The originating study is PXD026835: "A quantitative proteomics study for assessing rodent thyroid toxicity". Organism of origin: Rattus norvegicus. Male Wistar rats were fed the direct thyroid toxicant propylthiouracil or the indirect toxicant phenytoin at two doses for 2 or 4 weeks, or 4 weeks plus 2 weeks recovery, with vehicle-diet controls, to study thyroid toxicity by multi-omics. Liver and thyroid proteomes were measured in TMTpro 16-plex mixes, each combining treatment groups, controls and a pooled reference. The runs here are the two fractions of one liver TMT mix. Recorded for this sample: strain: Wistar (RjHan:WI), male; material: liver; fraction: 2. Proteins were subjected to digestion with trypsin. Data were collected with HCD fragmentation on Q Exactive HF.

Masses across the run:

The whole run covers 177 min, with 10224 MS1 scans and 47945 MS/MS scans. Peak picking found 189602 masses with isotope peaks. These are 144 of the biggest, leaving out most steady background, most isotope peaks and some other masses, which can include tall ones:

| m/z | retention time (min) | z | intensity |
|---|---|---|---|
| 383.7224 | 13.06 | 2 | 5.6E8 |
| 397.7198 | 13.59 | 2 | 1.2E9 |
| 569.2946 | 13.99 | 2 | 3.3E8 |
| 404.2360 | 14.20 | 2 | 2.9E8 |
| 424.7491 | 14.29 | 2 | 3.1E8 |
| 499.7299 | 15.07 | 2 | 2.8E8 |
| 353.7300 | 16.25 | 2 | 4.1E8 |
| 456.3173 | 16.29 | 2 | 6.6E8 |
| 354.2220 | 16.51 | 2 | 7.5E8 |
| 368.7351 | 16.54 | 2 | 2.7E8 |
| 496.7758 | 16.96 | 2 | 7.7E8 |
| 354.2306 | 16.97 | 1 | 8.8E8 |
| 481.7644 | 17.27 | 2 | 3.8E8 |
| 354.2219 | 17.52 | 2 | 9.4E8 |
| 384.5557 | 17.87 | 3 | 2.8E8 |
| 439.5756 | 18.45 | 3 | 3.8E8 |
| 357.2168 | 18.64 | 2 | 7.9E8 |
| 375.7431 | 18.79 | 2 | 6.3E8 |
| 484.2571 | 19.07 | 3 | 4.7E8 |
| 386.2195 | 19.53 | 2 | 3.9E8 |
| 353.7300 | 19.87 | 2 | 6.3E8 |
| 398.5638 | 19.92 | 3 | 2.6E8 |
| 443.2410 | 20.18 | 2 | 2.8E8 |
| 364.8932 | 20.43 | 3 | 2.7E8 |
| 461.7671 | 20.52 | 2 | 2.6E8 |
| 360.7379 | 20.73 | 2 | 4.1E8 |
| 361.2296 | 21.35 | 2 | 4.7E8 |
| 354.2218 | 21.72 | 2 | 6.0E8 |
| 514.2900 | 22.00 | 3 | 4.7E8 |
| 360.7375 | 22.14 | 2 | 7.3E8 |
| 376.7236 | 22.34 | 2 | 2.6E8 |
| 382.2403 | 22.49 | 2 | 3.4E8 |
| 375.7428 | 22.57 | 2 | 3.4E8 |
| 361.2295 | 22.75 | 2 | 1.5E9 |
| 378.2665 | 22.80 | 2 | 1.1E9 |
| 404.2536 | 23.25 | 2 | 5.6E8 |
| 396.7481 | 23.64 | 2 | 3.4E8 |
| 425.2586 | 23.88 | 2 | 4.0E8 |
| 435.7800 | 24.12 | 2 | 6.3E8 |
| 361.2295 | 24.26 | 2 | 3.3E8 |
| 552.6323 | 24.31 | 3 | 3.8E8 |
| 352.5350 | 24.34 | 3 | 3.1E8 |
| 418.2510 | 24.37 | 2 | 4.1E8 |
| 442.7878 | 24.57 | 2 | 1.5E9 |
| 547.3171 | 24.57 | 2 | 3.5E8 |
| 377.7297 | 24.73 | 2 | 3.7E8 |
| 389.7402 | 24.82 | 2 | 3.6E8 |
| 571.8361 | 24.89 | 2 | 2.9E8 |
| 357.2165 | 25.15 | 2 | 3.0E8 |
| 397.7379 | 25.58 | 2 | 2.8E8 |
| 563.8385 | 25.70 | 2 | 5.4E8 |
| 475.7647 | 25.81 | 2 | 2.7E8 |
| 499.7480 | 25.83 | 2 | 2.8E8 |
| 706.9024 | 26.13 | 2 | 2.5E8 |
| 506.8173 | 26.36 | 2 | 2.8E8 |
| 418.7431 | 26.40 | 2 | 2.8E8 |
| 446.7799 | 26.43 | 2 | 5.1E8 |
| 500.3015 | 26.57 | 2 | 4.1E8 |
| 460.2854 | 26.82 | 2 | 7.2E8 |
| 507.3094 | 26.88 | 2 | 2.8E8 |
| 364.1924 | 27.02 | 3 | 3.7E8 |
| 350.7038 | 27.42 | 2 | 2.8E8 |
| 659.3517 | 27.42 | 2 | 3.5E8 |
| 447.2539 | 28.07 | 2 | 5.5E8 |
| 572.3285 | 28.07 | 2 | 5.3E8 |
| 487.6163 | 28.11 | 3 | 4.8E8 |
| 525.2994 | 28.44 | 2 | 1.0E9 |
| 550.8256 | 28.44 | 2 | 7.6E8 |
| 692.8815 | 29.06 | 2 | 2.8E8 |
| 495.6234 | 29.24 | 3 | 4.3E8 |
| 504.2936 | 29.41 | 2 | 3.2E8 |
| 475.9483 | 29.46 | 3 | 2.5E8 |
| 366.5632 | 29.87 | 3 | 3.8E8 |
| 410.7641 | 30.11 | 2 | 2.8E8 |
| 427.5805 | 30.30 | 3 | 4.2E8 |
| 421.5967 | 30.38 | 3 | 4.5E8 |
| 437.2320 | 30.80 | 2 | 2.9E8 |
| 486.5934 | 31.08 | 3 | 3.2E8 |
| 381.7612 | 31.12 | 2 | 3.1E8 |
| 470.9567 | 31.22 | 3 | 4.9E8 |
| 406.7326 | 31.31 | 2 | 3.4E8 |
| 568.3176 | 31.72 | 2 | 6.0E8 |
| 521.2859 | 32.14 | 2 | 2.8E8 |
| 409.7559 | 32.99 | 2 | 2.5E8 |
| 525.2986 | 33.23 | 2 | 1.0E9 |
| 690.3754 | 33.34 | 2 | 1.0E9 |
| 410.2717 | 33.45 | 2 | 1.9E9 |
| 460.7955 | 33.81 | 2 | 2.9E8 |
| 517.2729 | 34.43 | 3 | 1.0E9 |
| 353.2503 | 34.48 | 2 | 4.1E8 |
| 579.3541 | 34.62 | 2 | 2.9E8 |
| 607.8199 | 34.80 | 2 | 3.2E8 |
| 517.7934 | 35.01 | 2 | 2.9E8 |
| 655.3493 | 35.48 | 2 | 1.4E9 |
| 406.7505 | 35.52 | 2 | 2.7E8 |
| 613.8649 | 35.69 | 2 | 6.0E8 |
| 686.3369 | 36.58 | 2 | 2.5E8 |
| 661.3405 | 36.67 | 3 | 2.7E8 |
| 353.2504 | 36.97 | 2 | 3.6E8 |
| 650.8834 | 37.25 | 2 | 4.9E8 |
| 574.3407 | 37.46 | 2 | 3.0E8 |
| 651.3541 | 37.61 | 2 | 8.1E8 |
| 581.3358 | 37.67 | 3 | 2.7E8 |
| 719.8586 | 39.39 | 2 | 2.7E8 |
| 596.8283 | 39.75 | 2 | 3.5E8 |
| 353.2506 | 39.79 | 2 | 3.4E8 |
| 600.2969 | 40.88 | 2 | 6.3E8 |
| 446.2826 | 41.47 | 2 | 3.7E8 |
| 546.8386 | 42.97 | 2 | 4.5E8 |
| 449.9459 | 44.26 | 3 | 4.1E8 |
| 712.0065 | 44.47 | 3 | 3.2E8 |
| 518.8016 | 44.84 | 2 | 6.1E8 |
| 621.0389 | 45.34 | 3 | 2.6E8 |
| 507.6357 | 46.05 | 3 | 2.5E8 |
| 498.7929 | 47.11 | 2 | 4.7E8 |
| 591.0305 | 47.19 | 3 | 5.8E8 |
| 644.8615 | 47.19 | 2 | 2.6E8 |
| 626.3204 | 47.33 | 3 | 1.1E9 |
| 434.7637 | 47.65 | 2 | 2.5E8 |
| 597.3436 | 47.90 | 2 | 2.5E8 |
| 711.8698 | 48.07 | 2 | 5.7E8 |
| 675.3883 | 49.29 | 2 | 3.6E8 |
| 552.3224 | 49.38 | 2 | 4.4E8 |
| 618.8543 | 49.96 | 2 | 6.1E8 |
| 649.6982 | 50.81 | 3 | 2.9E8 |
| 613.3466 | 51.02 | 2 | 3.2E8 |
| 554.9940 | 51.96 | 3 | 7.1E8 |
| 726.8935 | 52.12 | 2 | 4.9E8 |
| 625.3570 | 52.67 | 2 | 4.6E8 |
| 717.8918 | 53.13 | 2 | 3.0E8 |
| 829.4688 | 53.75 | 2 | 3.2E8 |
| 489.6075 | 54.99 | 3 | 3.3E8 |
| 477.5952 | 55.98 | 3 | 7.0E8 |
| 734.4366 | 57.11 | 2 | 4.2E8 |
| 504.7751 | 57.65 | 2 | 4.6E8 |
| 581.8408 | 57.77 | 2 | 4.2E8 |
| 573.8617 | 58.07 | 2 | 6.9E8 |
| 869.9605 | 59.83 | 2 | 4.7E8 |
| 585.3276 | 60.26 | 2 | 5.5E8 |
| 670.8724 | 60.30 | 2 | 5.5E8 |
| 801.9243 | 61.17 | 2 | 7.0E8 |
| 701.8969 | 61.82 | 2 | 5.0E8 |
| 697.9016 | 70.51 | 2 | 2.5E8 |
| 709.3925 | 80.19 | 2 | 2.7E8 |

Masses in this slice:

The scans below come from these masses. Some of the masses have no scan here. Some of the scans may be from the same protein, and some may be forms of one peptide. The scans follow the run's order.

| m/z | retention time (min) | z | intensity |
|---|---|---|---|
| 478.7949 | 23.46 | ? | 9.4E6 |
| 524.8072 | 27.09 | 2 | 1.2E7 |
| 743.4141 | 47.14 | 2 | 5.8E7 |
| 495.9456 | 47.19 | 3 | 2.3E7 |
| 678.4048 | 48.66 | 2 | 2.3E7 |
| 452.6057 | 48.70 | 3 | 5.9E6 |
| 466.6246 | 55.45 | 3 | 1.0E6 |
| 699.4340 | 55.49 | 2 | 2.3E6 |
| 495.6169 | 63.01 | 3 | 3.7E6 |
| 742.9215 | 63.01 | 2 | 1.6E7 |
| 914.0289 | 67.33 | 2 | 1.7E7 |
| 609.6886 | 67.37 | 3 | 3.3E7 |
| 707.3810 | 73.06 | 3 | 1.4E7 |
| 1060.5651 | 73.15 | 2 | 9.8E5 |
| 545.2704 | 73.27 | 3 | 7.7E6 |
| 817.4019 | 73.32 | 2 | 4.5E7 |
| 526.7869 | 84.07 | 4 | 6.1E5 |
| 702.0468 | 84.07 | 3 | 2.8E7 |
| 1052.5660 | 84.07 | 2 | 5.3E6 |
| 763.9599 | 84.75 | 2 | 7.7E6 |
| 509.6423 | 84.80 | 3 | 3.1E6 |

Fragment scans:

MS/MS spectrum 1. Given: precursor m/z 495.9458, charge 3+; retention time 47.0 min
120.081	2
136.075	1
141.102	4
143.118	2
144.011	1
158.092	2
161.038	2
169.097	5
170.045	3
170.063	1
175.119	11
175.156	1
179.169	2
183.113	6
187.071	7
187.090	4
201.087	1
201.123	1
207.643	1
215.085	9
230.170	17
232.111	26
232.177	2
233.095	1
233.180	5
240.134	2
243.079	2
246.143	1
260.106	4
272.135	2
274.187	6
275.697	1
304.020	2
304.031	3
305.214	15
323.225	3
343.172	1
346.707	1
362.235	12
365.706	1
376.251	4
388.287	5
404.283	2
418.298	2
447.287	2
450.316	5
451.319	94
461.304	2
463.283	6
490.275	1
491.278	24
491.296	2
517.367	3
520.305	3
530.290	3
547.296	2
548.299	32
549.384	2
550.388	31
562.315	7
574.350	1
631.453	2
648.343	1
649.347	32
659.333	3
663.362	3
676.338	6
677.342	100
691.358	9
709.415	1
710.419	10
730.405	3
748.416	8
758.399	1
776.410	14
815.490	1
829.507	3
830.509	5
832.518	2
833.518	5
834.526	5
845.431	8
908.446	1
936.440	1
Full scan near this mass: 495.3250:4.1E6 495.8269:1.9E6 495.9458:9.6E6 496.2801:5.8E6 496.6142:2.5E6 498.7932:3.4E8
Fragment assignments:
mz,ion
451.32,y1 +K(tmtpro)
550.39,y2 +V
275.70,y2++
710.42,y3 +C(cam)
362.24,b1 +(tmtpro)-G
491.28,b2 +E
548.30,b3 +G
677.34,b4 +E
776.41,b5 +V
936.44,b6 +C(cam)
530.29,b3-H2O
659.33,b4-H2O
758.40,b5-H2O
463.28,a2
520.31,a3
649.35,a4
748.42,a5
908.45,a6
490.28,precursor-NH3+++
187.07,int(EG)
232.11,int(VC(cam)-CO)
260.11,int(VC(cam))
305.21,intact tag
Possible sequences:
  (tmtpro)-GEGEVC(cam)VK(tmtpro) [99%]
Source protein: Long-chain-fatty-acid--CoA ligase 1 (Acsl1, P18163)

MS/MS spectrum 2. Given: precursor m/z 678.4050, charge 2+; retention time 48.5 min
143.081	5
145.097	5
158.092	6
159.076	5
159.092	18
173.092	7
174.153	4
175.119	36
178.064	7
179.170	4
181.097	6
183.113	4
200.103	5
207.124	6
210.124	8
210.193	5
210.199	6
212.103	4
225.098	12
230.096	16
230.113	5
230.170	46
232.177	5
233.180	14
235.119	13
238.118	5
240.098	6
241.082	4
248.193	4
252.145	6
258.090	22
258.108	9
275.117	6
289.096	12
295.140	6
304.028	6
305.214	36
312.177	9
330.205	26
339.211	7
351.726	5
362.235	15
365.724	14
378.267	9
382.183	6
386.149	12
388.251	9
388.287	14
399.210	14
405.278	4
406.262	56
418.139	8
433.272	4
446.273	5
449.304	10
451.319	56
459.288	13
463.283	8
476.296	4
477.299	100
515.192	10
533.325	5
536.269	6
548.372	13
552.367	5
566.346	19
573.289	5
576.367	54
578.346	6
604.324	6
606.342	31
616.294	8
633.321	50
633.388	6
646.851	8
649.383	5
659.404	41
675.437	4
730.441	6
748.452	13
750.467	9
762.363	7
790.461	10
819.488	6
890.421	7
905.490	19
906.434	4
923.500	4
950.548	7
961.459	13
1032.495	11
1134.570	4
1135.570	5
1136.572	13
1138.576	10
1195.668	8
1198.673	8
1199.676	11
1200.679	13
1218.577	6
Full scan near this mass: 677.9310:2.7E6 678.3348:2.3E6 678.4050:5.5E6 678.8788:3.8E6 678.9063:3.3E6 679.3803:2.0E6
Fragment assignments:
mz,ion
451.32,y1 +K(tmtpro)
566.35,y2 +D
750.47,y4 +AL
950.55,y6 +AE
406.26,b1 +(tmtpro)-T
477.30,b2 +A
606.34,b3 +E
790.46,b5 +AL
905.49,b6 +D
459.29,b2-H2O
378.27,a1
449.30,a2
578.35,a3
305.21,intact tag
Possible sequences:
  (tmtpro)-TAEALDK(tmtpro) [90%]
Source protein: Long-chain-fatty-acid--CoA ligase 1 (Acsl1, P18163)

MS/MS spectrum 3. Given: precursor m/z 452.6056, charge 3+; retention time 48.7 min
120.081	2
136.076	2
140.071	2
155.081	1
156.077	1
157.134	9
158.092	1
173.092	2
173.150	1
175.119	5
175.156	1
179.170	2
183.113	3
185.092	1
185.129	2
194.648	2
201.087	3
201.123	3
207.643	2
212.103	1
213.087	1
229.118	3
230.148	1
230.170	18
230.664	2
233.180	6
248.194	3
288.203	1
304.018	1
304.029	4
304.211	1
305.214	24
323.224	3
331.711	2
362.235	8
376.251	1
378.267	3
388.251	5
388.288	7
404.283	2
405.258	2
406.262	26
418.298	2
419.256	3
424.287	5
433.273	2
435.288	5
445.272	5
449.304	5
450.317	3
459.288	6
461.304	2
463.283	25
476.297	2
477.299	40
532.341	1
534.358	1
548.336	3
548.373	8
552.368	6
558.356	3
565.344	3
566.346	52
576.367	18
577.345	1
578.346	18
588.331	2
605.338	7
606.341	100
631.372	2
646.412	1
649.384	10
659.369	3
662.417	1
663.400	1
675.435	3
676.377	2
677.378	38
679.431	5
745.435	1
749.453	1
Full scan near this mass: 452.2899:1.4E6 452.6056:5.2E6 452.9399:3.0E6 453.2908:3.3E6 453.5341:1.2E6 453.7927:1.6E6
The same neutral mass as scan 2, in a different charge state and at about the same time. Shared peaks include scan 2's b1, b2, b3 and y2.
Fragment assignments:
mz,ion
566.35,y2 +DK(tmtpro)
679.43,y3 +L
406.26,b1 +(tmtpro)-T
477.30,b2 +A
606.34,b3 +E
677.38,b4 +A
548.34,y2-H2O
459.29,b2-H2O
588.33,b3-H2O
659.37,b4-H2O
378.27,a1
449.30,a2
578.35,a3
649.38,a4
157.13,int(AL-CO)
173.09,int(AE-CO)
185.13,int(AL)
201.09,int(AE)
201.12,int(LD-CO)
229.12,int(LD)
305.21,intact tag
Possible sequences:
  (tmtpro)-TAEALDK(tmtpro) [90%]
Source protein: Long-chain-fatty-acid--CoA ligase 1 (Acsl1, P18163)

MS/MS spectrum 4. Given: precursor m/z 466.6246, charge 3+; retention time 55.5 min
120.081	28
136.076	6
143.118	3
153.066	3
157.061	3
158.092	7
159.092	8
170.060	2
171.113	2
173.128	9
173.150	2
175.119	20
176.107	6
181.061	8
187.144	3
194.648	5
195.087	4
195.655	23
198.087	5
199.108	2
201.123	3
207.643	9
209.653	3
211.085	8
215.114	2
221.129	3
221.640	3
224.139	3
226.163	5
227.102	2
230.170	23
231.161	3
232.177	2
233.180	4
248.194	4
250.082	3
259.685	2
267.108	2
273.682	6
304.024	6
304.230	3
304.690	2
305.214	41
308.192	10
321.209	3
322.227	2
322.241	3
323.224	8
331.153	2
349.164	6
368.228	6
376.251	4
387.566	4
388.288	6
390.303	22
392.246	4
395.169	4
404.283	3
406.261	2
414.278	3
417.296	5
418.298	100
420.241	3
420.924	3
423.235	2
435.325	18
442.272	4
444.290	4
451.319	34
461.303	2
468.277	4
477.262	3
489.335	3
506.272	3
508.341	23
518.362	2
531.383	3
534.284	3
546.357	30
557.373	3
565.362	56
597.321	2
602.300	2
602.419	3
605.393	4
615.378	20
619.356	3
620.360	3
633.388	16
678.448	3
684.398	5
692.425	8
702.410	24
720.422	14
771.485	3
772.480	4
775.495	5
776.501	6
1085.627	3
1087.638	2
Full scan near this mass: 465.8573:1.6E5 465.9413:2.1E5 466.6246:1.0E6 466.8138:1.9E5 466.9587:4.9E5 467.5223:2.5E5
Fragment assignments:
mz,ion
451.32,y1 +K(tmtpro)
226.16,y1++
508.34,y2 +G
565.36,y3 +G
678.45,y4 +L
418.30,b1 +(tmtpro)-I
546.36,b2 +Q
633.39,b3 +S
720.42,b4 +S
615.38,b3-H2O
702.41,b4-H2O
390.30,a1
518.36,a2
605.39,a3
692.43,a4
143.12,int(LG-CO)
171.11,int(LG)
173.13,int(SL-CO)
201.12,int(SL)
305.21,intact tag
Possible sequences:
  (tmtpro)-IQSSLGGK(tmtpro) [99%]
Source protein: Long-chain-fatty-acid--CoA ligase 1 (Acsl1, P18163) (or a close relative)

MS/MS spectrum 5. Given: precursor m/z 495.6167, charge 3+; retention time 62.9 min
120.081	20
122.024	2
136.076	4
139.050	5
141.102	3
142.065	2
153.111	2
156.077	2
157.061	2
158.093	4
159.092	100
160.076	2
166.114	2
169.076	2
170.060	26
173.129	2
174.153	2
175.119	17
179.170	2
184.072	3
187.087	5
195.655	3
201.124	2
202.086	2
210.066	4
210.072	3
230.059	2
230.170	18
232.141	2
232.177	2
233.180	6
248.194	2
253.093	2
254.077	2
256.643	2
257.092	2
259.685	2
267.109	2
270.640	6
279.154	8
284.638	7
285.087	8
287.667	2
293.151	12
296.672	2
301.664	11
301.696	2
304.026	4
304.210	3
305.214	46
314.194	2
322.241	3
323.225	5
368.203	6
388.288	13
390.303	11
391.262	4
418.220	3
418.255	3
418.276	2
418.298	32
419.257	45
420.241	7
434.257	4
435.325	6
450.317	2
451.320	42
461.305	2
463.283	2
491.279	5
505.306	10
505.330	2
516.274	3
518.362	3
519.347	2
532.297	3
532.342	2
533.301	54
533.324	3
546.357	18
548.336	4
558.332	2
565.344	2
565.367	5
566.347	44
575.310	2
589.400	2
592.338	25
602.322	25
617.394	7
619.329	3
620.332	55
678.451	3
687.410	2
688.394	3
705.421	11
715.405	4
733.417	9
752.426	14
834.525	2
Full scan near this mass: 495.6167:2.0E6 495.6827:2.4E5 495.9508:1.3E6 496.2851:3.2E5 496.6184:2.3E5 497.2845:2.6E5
Fragment assignments:
mz,ion
451.32,y1 +K(tmtpro)
566.35,y2 +D
752.43,y3 +W
419.26,b1 +(tmtpro)-N
533.30,b2 +N
620.33,b3 +S
733.42,b4 +L
548.34,y2-H2O
368.20,y3-NH3++
516.27,b2-NH3
602.32,b3-H2O
715.41,b4-H2O
391.26,a1
505.31,a2
592.34,a3
705.42,a4
173.13,int(SL-CO)
201.12,int(SL)
159.09,Imm-W
305.21,intact tag
Possible sequences:
  (tmtpro)-NNSLWDK(tmtpro) [99%]
Source protein: Long-chain-fatty-acid--CoA ligase 1 (Acsl1, P18163)

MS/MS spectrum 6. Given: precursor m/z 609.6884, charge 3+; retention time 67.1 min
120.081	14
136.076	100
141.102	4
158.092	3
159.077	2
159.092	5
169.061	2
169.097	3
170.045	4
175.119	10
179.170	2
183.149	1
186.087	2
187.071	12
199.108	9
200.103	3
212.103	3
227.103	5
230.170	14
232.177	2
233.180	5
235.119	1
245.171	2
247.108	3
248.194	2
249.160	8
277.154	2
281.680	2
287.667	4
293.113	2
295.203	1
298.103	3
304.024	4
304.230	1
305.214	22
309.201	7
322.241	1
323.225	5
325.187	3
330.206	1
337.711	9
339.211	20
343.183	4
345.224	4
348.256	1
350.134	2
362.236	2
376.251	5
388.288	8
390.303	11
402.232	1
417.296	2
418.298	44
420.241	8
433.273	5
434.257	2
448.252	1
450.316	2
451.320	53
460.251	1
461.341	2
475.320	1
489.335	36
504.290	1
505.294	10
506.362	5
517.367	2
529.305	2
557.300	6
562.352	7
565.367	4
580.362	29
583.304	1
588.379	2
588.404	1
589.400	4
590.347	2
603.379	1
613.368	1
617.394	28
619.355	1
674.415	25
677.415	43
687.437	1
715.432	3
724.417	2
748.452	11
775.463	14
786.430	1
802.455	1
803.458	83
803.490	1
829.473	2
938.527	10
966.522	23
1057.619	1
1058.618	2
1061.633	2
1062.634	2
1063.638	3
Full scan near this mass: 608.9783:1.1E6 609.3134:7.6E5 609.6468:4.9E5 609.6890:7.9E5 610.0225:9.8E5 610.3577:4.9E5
Fragment assignments:
mz,ion
451.32,y1 +K(tmtpro)
580.36,y2 +E
677.42,y3 +P
339.21,y3++
748.45,y4 +A
418.30,b1 +(tmtpro)-L
489.34,b2 +A
617.39,b3 +Q
674.42,b4 +G
803.46,b5 +E
966.52,b6 +Y
562.35,y2-H2O
281.68,y2-H2O++
330.21,y3-H2O++
504.29,y6-NH3++
786.43,b5-NH3
390.30,a1
461.34,a2
589.40,a3
775.46,a5
938.53,a6
141.10,int(AP-CO)
158.09,int(QG-CO)
159.08,int(GE-CO)
169.06,int(GE-H2O)
169.10,int(AP)
186.09,int(QG)
187.07,int(GE)
199.11,int(PE-CO)
200.10,int(AQ)
227.10,int(PE)
249.16,int(YI-CO)
277.15,int(YI)
293.11,int(EY)
350.13,int(GEY)
136.08,Imm-Y
305.21,intact tag
Possible sequences:
  (tmtpro)-LAQGEYIAPEK(tmtpro) [99%]
Source protein: Long-chain-fatty-acid--CoA ligase 1 (Acsl1, P18163) (or a close relative)

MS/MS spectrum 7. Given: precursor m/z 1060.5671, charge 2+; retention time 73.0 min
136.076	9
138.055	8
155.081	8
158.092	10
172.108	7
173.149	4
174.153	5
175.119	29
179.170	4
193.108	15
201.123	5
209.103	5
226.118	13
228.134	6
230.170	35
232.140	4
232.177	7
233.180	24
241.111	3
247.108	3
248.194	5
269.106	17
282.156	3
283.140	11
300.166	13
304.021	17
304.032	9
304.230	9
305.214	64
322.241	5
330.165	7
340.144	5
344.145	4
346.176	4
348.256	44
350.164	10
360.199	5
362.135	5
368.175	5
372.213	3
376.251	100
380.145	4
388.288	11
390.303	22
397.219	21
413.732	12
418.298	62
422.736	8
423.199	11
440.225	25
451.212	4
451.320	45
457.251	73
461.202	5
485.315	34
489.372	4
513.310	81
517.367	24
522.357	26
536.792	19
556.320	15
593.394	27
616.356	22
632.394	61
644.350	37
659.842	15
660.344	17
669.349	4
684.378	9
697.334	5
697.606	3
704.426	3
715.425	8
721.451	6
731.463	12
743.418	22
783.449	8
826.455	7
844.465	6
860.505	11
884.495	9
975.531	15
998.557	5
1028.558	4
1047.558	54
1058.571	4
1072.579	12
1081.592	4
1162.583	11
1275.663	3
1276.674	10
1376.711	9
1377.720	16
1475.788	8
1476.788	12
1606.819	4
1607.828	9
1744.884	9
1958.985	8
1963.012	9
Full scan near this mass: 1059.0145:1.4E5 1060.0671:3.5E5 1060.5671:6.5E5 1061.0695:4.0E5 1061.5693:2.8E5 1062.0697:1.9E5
Fragment assignments:
mz,ion
451.32,y1 +K(tmtpro)
522.36,y2 +A
593.39,y3 +A
721.45,y4 +Q
998.56,y6 +NY
418.30,b1 +(tmtpro)-L
517.37,b2 +V
632.39,b3 +D
731.46,b4 +V
860.51,b5 +E
975.53,b6 +D
704.43,y4-NH3
1081.59,y7-CH4SO
1058.57,b7-CH4SO
390.30,a1
489.37,a2
1028.56,precursor-CH4SO++
344.15,int(DVE)
136.08,Imm-Y
305.21,intact tag
Possible sequences:
  (tmtpro)-LVDVEDM(ox)NYQAAK(tmtpro) [99%]
Source protein: Long-chain-fatty-acid--CoA ligase 1 (Acsl1, P18163)
Probably co-isolated: (tmtpro)-AHMVTLDYTVQVPGAGR, charge 2, m/z 1060.07; its peaks: y1 175.12, y2 232.14, y4 360.20, y5 457.25, b2 513.31, y6 556.32, b3 644.35, y7 684.38, b4 743.42, y8 783.45, b5 844.47, y9 884.50, y10 1047.56, b7 1072.58, y11 1162.58, y12 1275.66, y13 1376.71, y14 1475.79, y15 1606.82

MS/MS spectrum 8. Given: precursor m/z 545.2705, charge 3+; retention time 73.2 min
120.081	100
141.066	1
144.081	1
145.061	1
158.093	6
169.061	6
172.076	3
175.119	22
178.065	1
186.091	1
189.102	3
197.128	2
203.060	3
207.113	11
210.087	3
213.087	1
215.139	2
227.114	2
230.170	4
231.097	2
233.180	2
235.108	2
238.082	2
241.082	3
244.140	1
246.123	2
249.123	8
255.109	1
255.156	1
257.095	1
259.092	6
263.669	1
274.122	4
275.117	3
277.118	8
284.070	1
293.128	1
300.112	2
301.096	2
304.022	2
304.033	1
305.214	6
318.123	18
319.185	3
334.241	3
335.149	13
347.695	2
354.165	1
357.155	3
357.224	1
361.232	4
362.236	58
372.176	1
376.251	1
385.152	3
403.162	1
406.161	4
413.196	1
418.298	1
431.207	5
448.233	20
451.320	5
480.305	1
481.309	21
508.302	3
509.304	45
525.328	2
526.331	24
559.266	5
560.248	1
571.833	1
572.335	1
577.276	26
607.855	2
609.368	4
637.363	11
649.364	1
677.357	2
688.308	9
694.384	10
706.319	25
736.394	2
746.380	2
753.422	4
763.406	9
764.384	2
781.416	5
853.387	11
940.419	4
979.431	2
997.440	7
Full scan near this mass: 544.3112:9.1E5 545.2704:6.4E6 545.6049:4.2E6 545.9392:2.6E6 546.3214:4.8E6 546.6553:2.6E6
Fragment assignments:
mz,ion
175.12,y1 +R
335.15,y2 +C(cam)
448.23,y3 +L
577.28,y4 +E
706.32,y5 +E
853.39,y6 +F
940.42,y7 +S
997.44,y8 +G
362.24,b1 +(tmtpro)-G
509.30,b2 +F
637.36,b3 +Q
694.38,b4 +G
781.42,b5 +S
158.09,y1-NH3
318.12,y2-NH3
431.21,y3-NH3
559.27,y4-H2O
560.25,y4-NH3
688.31,y5-H2O
979.43,y8-H2O
677.36,b4-NH3
763.41,b5-H2O
764.38,b5-NH3
334.24,a1
481.31,a2
609.37,a3
753.42,a5
145.06,int(GS)
207.11,int(SF-CO)
231.10,int(EE-CO)
235.11,int(SF)
241.08,int(EE-H2O)
249.12,int(FE-CO)
259.09,int(EE)
274.12,int(LC(cam))
277.12,int(FE)
354.17,int(EEL-H2O)
372.18,int(EEL)
385.15,int(ELC(cam)-H2O)
403.16,int(ELC(cam))
406.16,int(FEE)
120.08,Imm-F
305.21,intact tag
Possible sequences:
  (tmtpro)-GFQGSFEELC(cam)R [99%]
Source protein: Long-chain-fatty-acid--CoA ligase 1 (Acsl1, P18163)

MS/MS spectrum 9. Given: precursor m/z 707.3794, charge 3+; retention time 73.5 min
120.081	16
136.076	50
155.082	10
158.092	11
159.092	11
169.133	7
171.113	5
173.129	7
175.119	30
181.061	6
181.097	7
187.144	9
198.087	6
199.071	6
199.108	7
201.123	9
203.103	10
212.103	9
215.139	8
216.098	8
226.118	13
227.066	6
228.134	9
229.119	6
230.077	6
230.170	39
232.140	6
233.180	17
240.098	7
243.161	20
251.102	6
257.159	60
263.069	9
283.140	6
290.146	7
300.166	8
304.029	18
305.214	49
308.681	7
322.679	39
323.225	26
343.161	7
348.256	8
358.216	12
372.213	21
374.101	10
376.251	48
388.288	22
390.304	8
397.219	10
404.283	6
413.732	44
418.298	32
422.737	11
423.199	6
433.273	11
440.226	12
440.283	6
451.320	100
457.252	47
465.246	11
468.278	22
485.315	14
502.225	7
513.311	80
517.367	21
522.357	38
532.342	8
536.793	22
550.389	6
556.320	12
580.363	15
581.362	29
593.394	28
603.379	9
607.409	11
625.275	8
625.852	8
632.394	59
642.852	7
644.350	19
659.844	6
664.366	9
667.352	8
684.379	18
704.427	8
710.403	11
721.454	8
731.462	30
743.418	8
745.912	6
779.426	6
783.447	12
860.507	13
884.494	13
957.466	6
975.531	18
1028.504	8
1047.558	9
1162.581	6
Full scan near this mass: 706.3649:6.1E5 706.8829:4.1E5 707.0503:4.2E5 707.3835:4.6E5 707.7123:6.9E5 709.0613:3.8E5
Same neutral mass as scan 7, at another charge and at about the same time. Recurring here: scan 7's b3, b4, b5, b6, y1, y2, y3 and y4.
Fragment assignments:
mz,ion
451.32,y1 +K(tmtpro)
522.36,y2 +A
593.39,y3 +A
721.45,y4 +Q
418.30,b1 +(tmtpro)-L
517.37,b2 +V
632.39,b3 +D
731.46,b4 +V
860.51,b5 +E
975.53,b6 +D
704.43,y4-NH3
390.30,a1
136.08,Imm-Y
305.21,intact tag
Possible sequences:
  (tmtpro)-LVDVEDM(ox)NYQAAK(tmtpro) [99%]
Source protein: Long-chain-fatty-acid--CoA ligase 1 (Acsl1, P18163)
Probably co-isolated: (tmtpro)-AHMVTLDYTVQVPGAGR, charge 3, m/z 707.05; its peaks: y1 175.12, y2 232.14, y5 457.25, b2 513.31, y6 556.32, b3 644.35, y7 684.38, b4 743.42, y8 783.45, y9 884.49, y10 1047.56, y11 1162.58

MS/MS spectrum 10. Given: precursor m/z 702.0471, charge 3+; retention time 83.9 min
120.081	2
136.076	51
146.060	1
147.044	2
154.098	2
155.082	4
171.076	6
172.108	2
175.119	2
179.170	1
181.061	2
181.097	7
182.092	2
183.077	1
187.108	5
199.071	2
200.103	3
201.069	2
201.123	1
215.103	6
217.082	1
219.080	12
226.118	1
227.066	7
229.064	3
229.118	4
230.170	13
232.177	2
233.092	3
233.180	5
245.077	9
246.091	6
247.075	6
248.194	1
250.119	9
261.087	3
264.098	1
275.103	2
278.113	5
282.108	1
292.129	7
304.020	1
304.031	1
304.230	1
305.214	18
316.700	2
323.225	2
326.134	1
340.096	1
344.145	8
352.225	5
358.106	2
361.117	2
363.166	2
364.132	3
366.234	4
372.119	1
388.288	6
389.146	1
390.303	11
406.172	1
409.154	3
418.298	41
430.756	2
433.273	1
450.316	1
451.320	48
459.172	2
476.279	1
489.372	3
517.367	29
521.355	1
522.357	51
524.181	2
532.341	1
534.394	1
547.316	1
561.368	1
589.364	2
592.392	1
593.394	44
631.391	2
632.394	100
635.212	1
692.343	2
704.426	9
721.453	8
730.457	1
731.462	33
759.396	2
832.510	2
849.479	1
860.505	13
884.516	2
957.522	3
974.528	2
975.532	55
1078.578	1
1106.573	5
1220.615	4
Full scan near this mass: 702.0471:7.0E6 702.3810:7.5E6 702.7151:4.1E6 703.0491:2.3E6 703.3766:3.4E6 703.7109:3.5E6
Against scan 9, this peptide measures about 16.00 Da lighter. Recurring here: that scan's b3, b4, b5, b6, y1, y2, y3 and y4.
Fragment assignments:
mz,ion
451.32,y1 +K(tmtpro)
522.36,y2 +A
593.39,y3 +A
721.45,y4 +Q
884.52,y5 +Y
418.30,b1 +(tmtpro)-L
517.37,b2 +V
632.39,b3 +D
731.46,b4 +V
860.51,b5 +E
975.53,b6 +D
1106.57,b7 +M
1220.62,b8 +N
704.43,y4-NH3
957.52,b6-H2O
390.30,a1
489.37,a2
832.51,a5
1078.58,a7
172.11,int(QA-CO)
187.11,int(VD-CO)
200.10,int(QA)
201.12,int(VE-CO)
215.10,int(VD)
217.08,int(ED-CO)
219.08,int(DM-CO)
227.07,int(ED-H2O)
229.12,int(VE)
245.08,int(ED)
246.09,int(MN)
247.08,int(DM)
250.12,int(NY-CO)
278.11,int(NY)
292.13,int(YQ)
326.13,int(DVE-H2O)
344.15,int(DVE)
361.12,int(DMN)
363.17,int(YQA)
406.17,int(NYQ)
409.15,int(MNY)
459.17,int(DVED)
524.18,int(DMNY)
136.08,Imm-Y
305.21,intact tag
Possible sequences:
  (tmtpro)-LVDVEDMNYQAAK(tmtpro) [99%]
Source protein: Long-chain-fatty-acid--CoA ligase 1 (Acsl1, P18163)

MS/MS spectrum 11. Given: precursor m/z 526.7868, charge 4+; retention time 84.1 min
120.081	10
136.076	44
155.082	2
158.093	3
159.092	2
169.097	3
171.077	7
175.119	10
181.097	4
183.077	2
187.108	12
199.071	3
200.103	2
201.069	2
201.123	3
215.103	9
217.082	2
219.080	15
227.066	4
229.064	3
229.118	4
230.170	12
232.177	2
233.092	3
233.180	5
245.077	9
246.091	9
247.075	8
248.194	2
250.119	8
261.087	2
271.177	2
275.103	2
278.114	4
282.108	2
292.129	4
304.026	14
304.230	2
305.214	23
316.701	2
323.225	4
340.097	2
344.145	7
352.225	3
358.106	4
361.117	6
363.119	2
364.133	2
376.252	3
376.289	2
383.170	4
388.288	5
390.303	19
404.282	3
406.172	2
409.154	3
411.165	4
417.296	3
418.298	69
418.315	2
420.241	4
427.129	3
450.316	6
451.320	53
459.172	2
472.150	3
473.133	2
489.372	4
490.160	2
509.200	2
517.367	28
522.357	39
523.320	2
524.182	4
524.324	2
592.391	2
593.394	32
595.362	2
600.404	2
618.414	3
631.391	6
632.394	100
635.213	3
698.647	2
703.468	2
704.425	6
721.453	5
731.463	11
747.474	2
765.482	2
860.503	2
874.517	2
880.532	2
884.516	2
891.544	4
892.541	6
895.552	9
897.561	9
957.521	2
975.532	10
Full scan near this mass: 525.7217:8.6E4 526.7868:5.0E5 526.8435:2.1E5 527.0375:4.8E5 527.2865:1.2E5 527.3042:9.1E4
The same neutral mass as scan 10, at another charge and at about the same time. Recurring here: scan 10's b4, b5, b6, y1, y2, y3, y4 and y5.
Fragment assignments:
mz,ion
451.32,y1 +K(tmtpro)
522.36,y2 +A
593.39,y3 +A
721.45,y4 +Q
884.52,y5 +Y
418.30,b1 +(tmtpro)-L
517.37,b2 +V
632.39,b3 +D
731.46,b4 +V
860.50,b5 +E
975.53,b6 +D
704.43,y4-NH3
957.52,b6-H2O
390.30,a1
489.37,a2
703.47,a4
187.11,int(VD-CO)
200.10,int(QA)
201.12,int(VE-CO)
215.10,int(VD)
217.08,int(ED-CO)
219.08,int(DM-CO)
227.07,int(ED-H2O)
229.12,int(VE)
245.08,int(ED)
246.09,int(MN)
247.08,int(DM)
250.12,int(NY-CO)
278.11,int(NY)
292.13,int(YQ)
344.15,int(DVE)
361.12,int(DMN)
406.17,int(NYQ)
409.15,int(MNY)
459.17,int(DVED)
490.16,int(EDMN)
524.18,int(DMNY)
136.08,Imm-Y
305.21,intact tag
Possible sequences:
  (tmtpro)-LVDVEDMNYQAAK(tmtpro) [99%]
Source protein: Long-chain-fatty-acid--CoA ligase 1 (Acsl1, P18163)

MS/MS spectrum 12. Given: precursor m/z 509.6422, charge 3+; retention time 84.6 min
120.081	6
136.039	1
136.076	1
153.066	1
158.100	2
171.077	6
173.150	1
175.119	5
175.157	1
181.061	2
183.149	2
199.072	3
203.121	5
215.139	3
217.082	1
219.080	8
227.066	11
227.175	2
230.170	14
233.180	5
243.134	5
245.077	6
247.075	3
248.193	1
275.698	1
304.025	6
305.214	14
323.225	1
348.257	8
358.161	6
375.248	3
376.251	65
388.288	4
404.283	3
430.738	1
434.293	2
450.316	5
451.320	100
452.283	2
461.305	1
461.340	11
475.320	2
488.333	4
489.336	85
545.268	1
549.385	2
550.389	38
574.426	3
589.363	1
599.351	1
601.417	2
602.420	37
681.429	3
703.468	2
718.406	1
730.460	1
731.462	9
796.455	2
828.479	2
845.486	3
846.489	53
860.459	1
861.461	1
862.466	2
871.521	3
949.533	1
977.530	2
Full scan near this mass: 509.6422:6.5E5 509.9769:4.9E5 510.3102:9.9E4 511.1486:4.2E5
Fragment assignments:
mz,ion
451.32,y1 +K(tmtpro)
550.39,y2 +V
275.70,y2++
681.43,y3 +M
796.46,y4 +D
376.25,b1 +(tmtpro)-A
489.34,b2 +I
602.42,b3 +L
731.46,b4 +E
846.49,b5 +D
977.53,b6 +M
434.29,y1-NH3
828.48,b5-H2O
348.26,a1
461.34,a2
574.43,a3
703.47,a4
949.53,a6
215.14,int(LE-CO)
217.08,int(ED-CO)
219.08,int(DM-CO)
227.07,int(ED-H2O)
227.18,int(IL)
243.13,int(LE)
245.08,int(ED)
247.08,int(DM)
358.16,int(LED)
305.21,intact tag
Possible sequences:
  (tmtpro)-AILEDMVK(tmtpro) [99%]
Source protein: Long-chain-fatty-acid--CoA ligase 1 (Acsl1, P18163)

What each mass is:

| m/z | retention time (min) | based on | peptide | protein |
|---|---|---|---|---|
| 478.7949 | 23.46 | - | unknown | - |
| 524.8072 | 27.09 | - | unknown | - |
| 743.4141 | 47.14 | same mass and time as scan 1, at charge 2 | (tmtpro)-GEGEVC(cam)VK(tmtpro) | Acsl1 |
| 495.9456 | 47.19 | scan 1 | (tmtpro)-GEGEVC(cam)VK(tmtpro) | Acsl1 |
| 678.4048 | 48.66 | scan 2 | (tmtpro)-TAEALDK(tmtpro) | Acsl1 |
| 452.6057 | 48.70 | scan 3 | (tmtpro)-TAEALDK(tmtpro) | Acsl1 |
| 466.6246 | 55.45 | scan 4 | (tmtpro)-IQSSLGGK(tmtpro) | Acsl1 (or a close relative) |
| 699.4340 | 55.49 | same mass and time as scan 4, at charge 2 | (tmtpro)-IQSSLGGK(tmtpro) | Acsl1 (or a close relative) |
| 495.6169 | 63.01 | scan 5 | (tmtpro)-NNSLWDK(tmtpro) | Acsl1 |
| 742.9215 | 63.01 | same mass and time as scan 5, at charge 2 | (tmtpro)-NNSLWDK(tmtpro) | Acsl1 |
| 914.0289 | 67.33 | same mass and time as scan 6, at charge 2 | (tmtpro)-LAQGEYIAPEK(tmtpro) | Acsl1 (or a close relative) |
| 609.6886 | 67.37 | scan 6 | (tmtpro)-LAQGEYIAPEK(tmtpro) | Acsl1 (or a close relative) |
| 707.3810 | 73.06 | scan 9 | (tmtpro)-LVDVEDM(ox)NYQAAK(tmtpro) | Acsl1 |
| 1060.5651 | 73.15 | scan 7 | (tmtpro)-LVDVEDM(ox)NYQAAK(tmtpro) | Acsl1 |
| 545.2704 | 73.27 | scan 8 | (tmtpro)-GFQGSFEELC(cam)R | Acsl1 |
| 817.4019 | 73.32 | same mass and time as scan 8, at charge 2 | (tmtpro)-GFQGSFEELC(cam)R | Acsl1 |
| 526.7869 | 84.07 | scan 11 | (tmtpro)-LVDVEDMNYQAAK(tmtpro) | Acsl1 |
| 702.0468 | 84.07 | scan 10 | (tmtpro)-LVDVEDMNYQAAK(tmtpro) | Acsl1 |
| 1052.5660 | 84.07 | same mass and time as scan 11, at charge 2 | (tmtpro)-LVDVEDMNYQAAK(tmtpro) | Acsl1 |
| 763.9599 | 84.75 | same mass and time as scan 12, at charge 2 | (tmtpro)-AILEDMVK(tmtpro) | Acsl1 |
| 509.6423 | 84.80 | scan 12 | (tmtpro)-AILEDMVK(tmtpro) | Acsl1 |

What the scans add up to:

- Scans 1, 2, 3, 4, 5, 6, 7, 8, 9, 10, 11 and 12: 8 peptides of Long-chain-fatty-acid--CoA ligase 1 (Acsl1, P18163). These scans cover residues 409-415, 421-428, 492-512, 527-533, 563-573, 617-627 and 634-641 of its 699 residues. 2 of the peptides could also come from a close relative.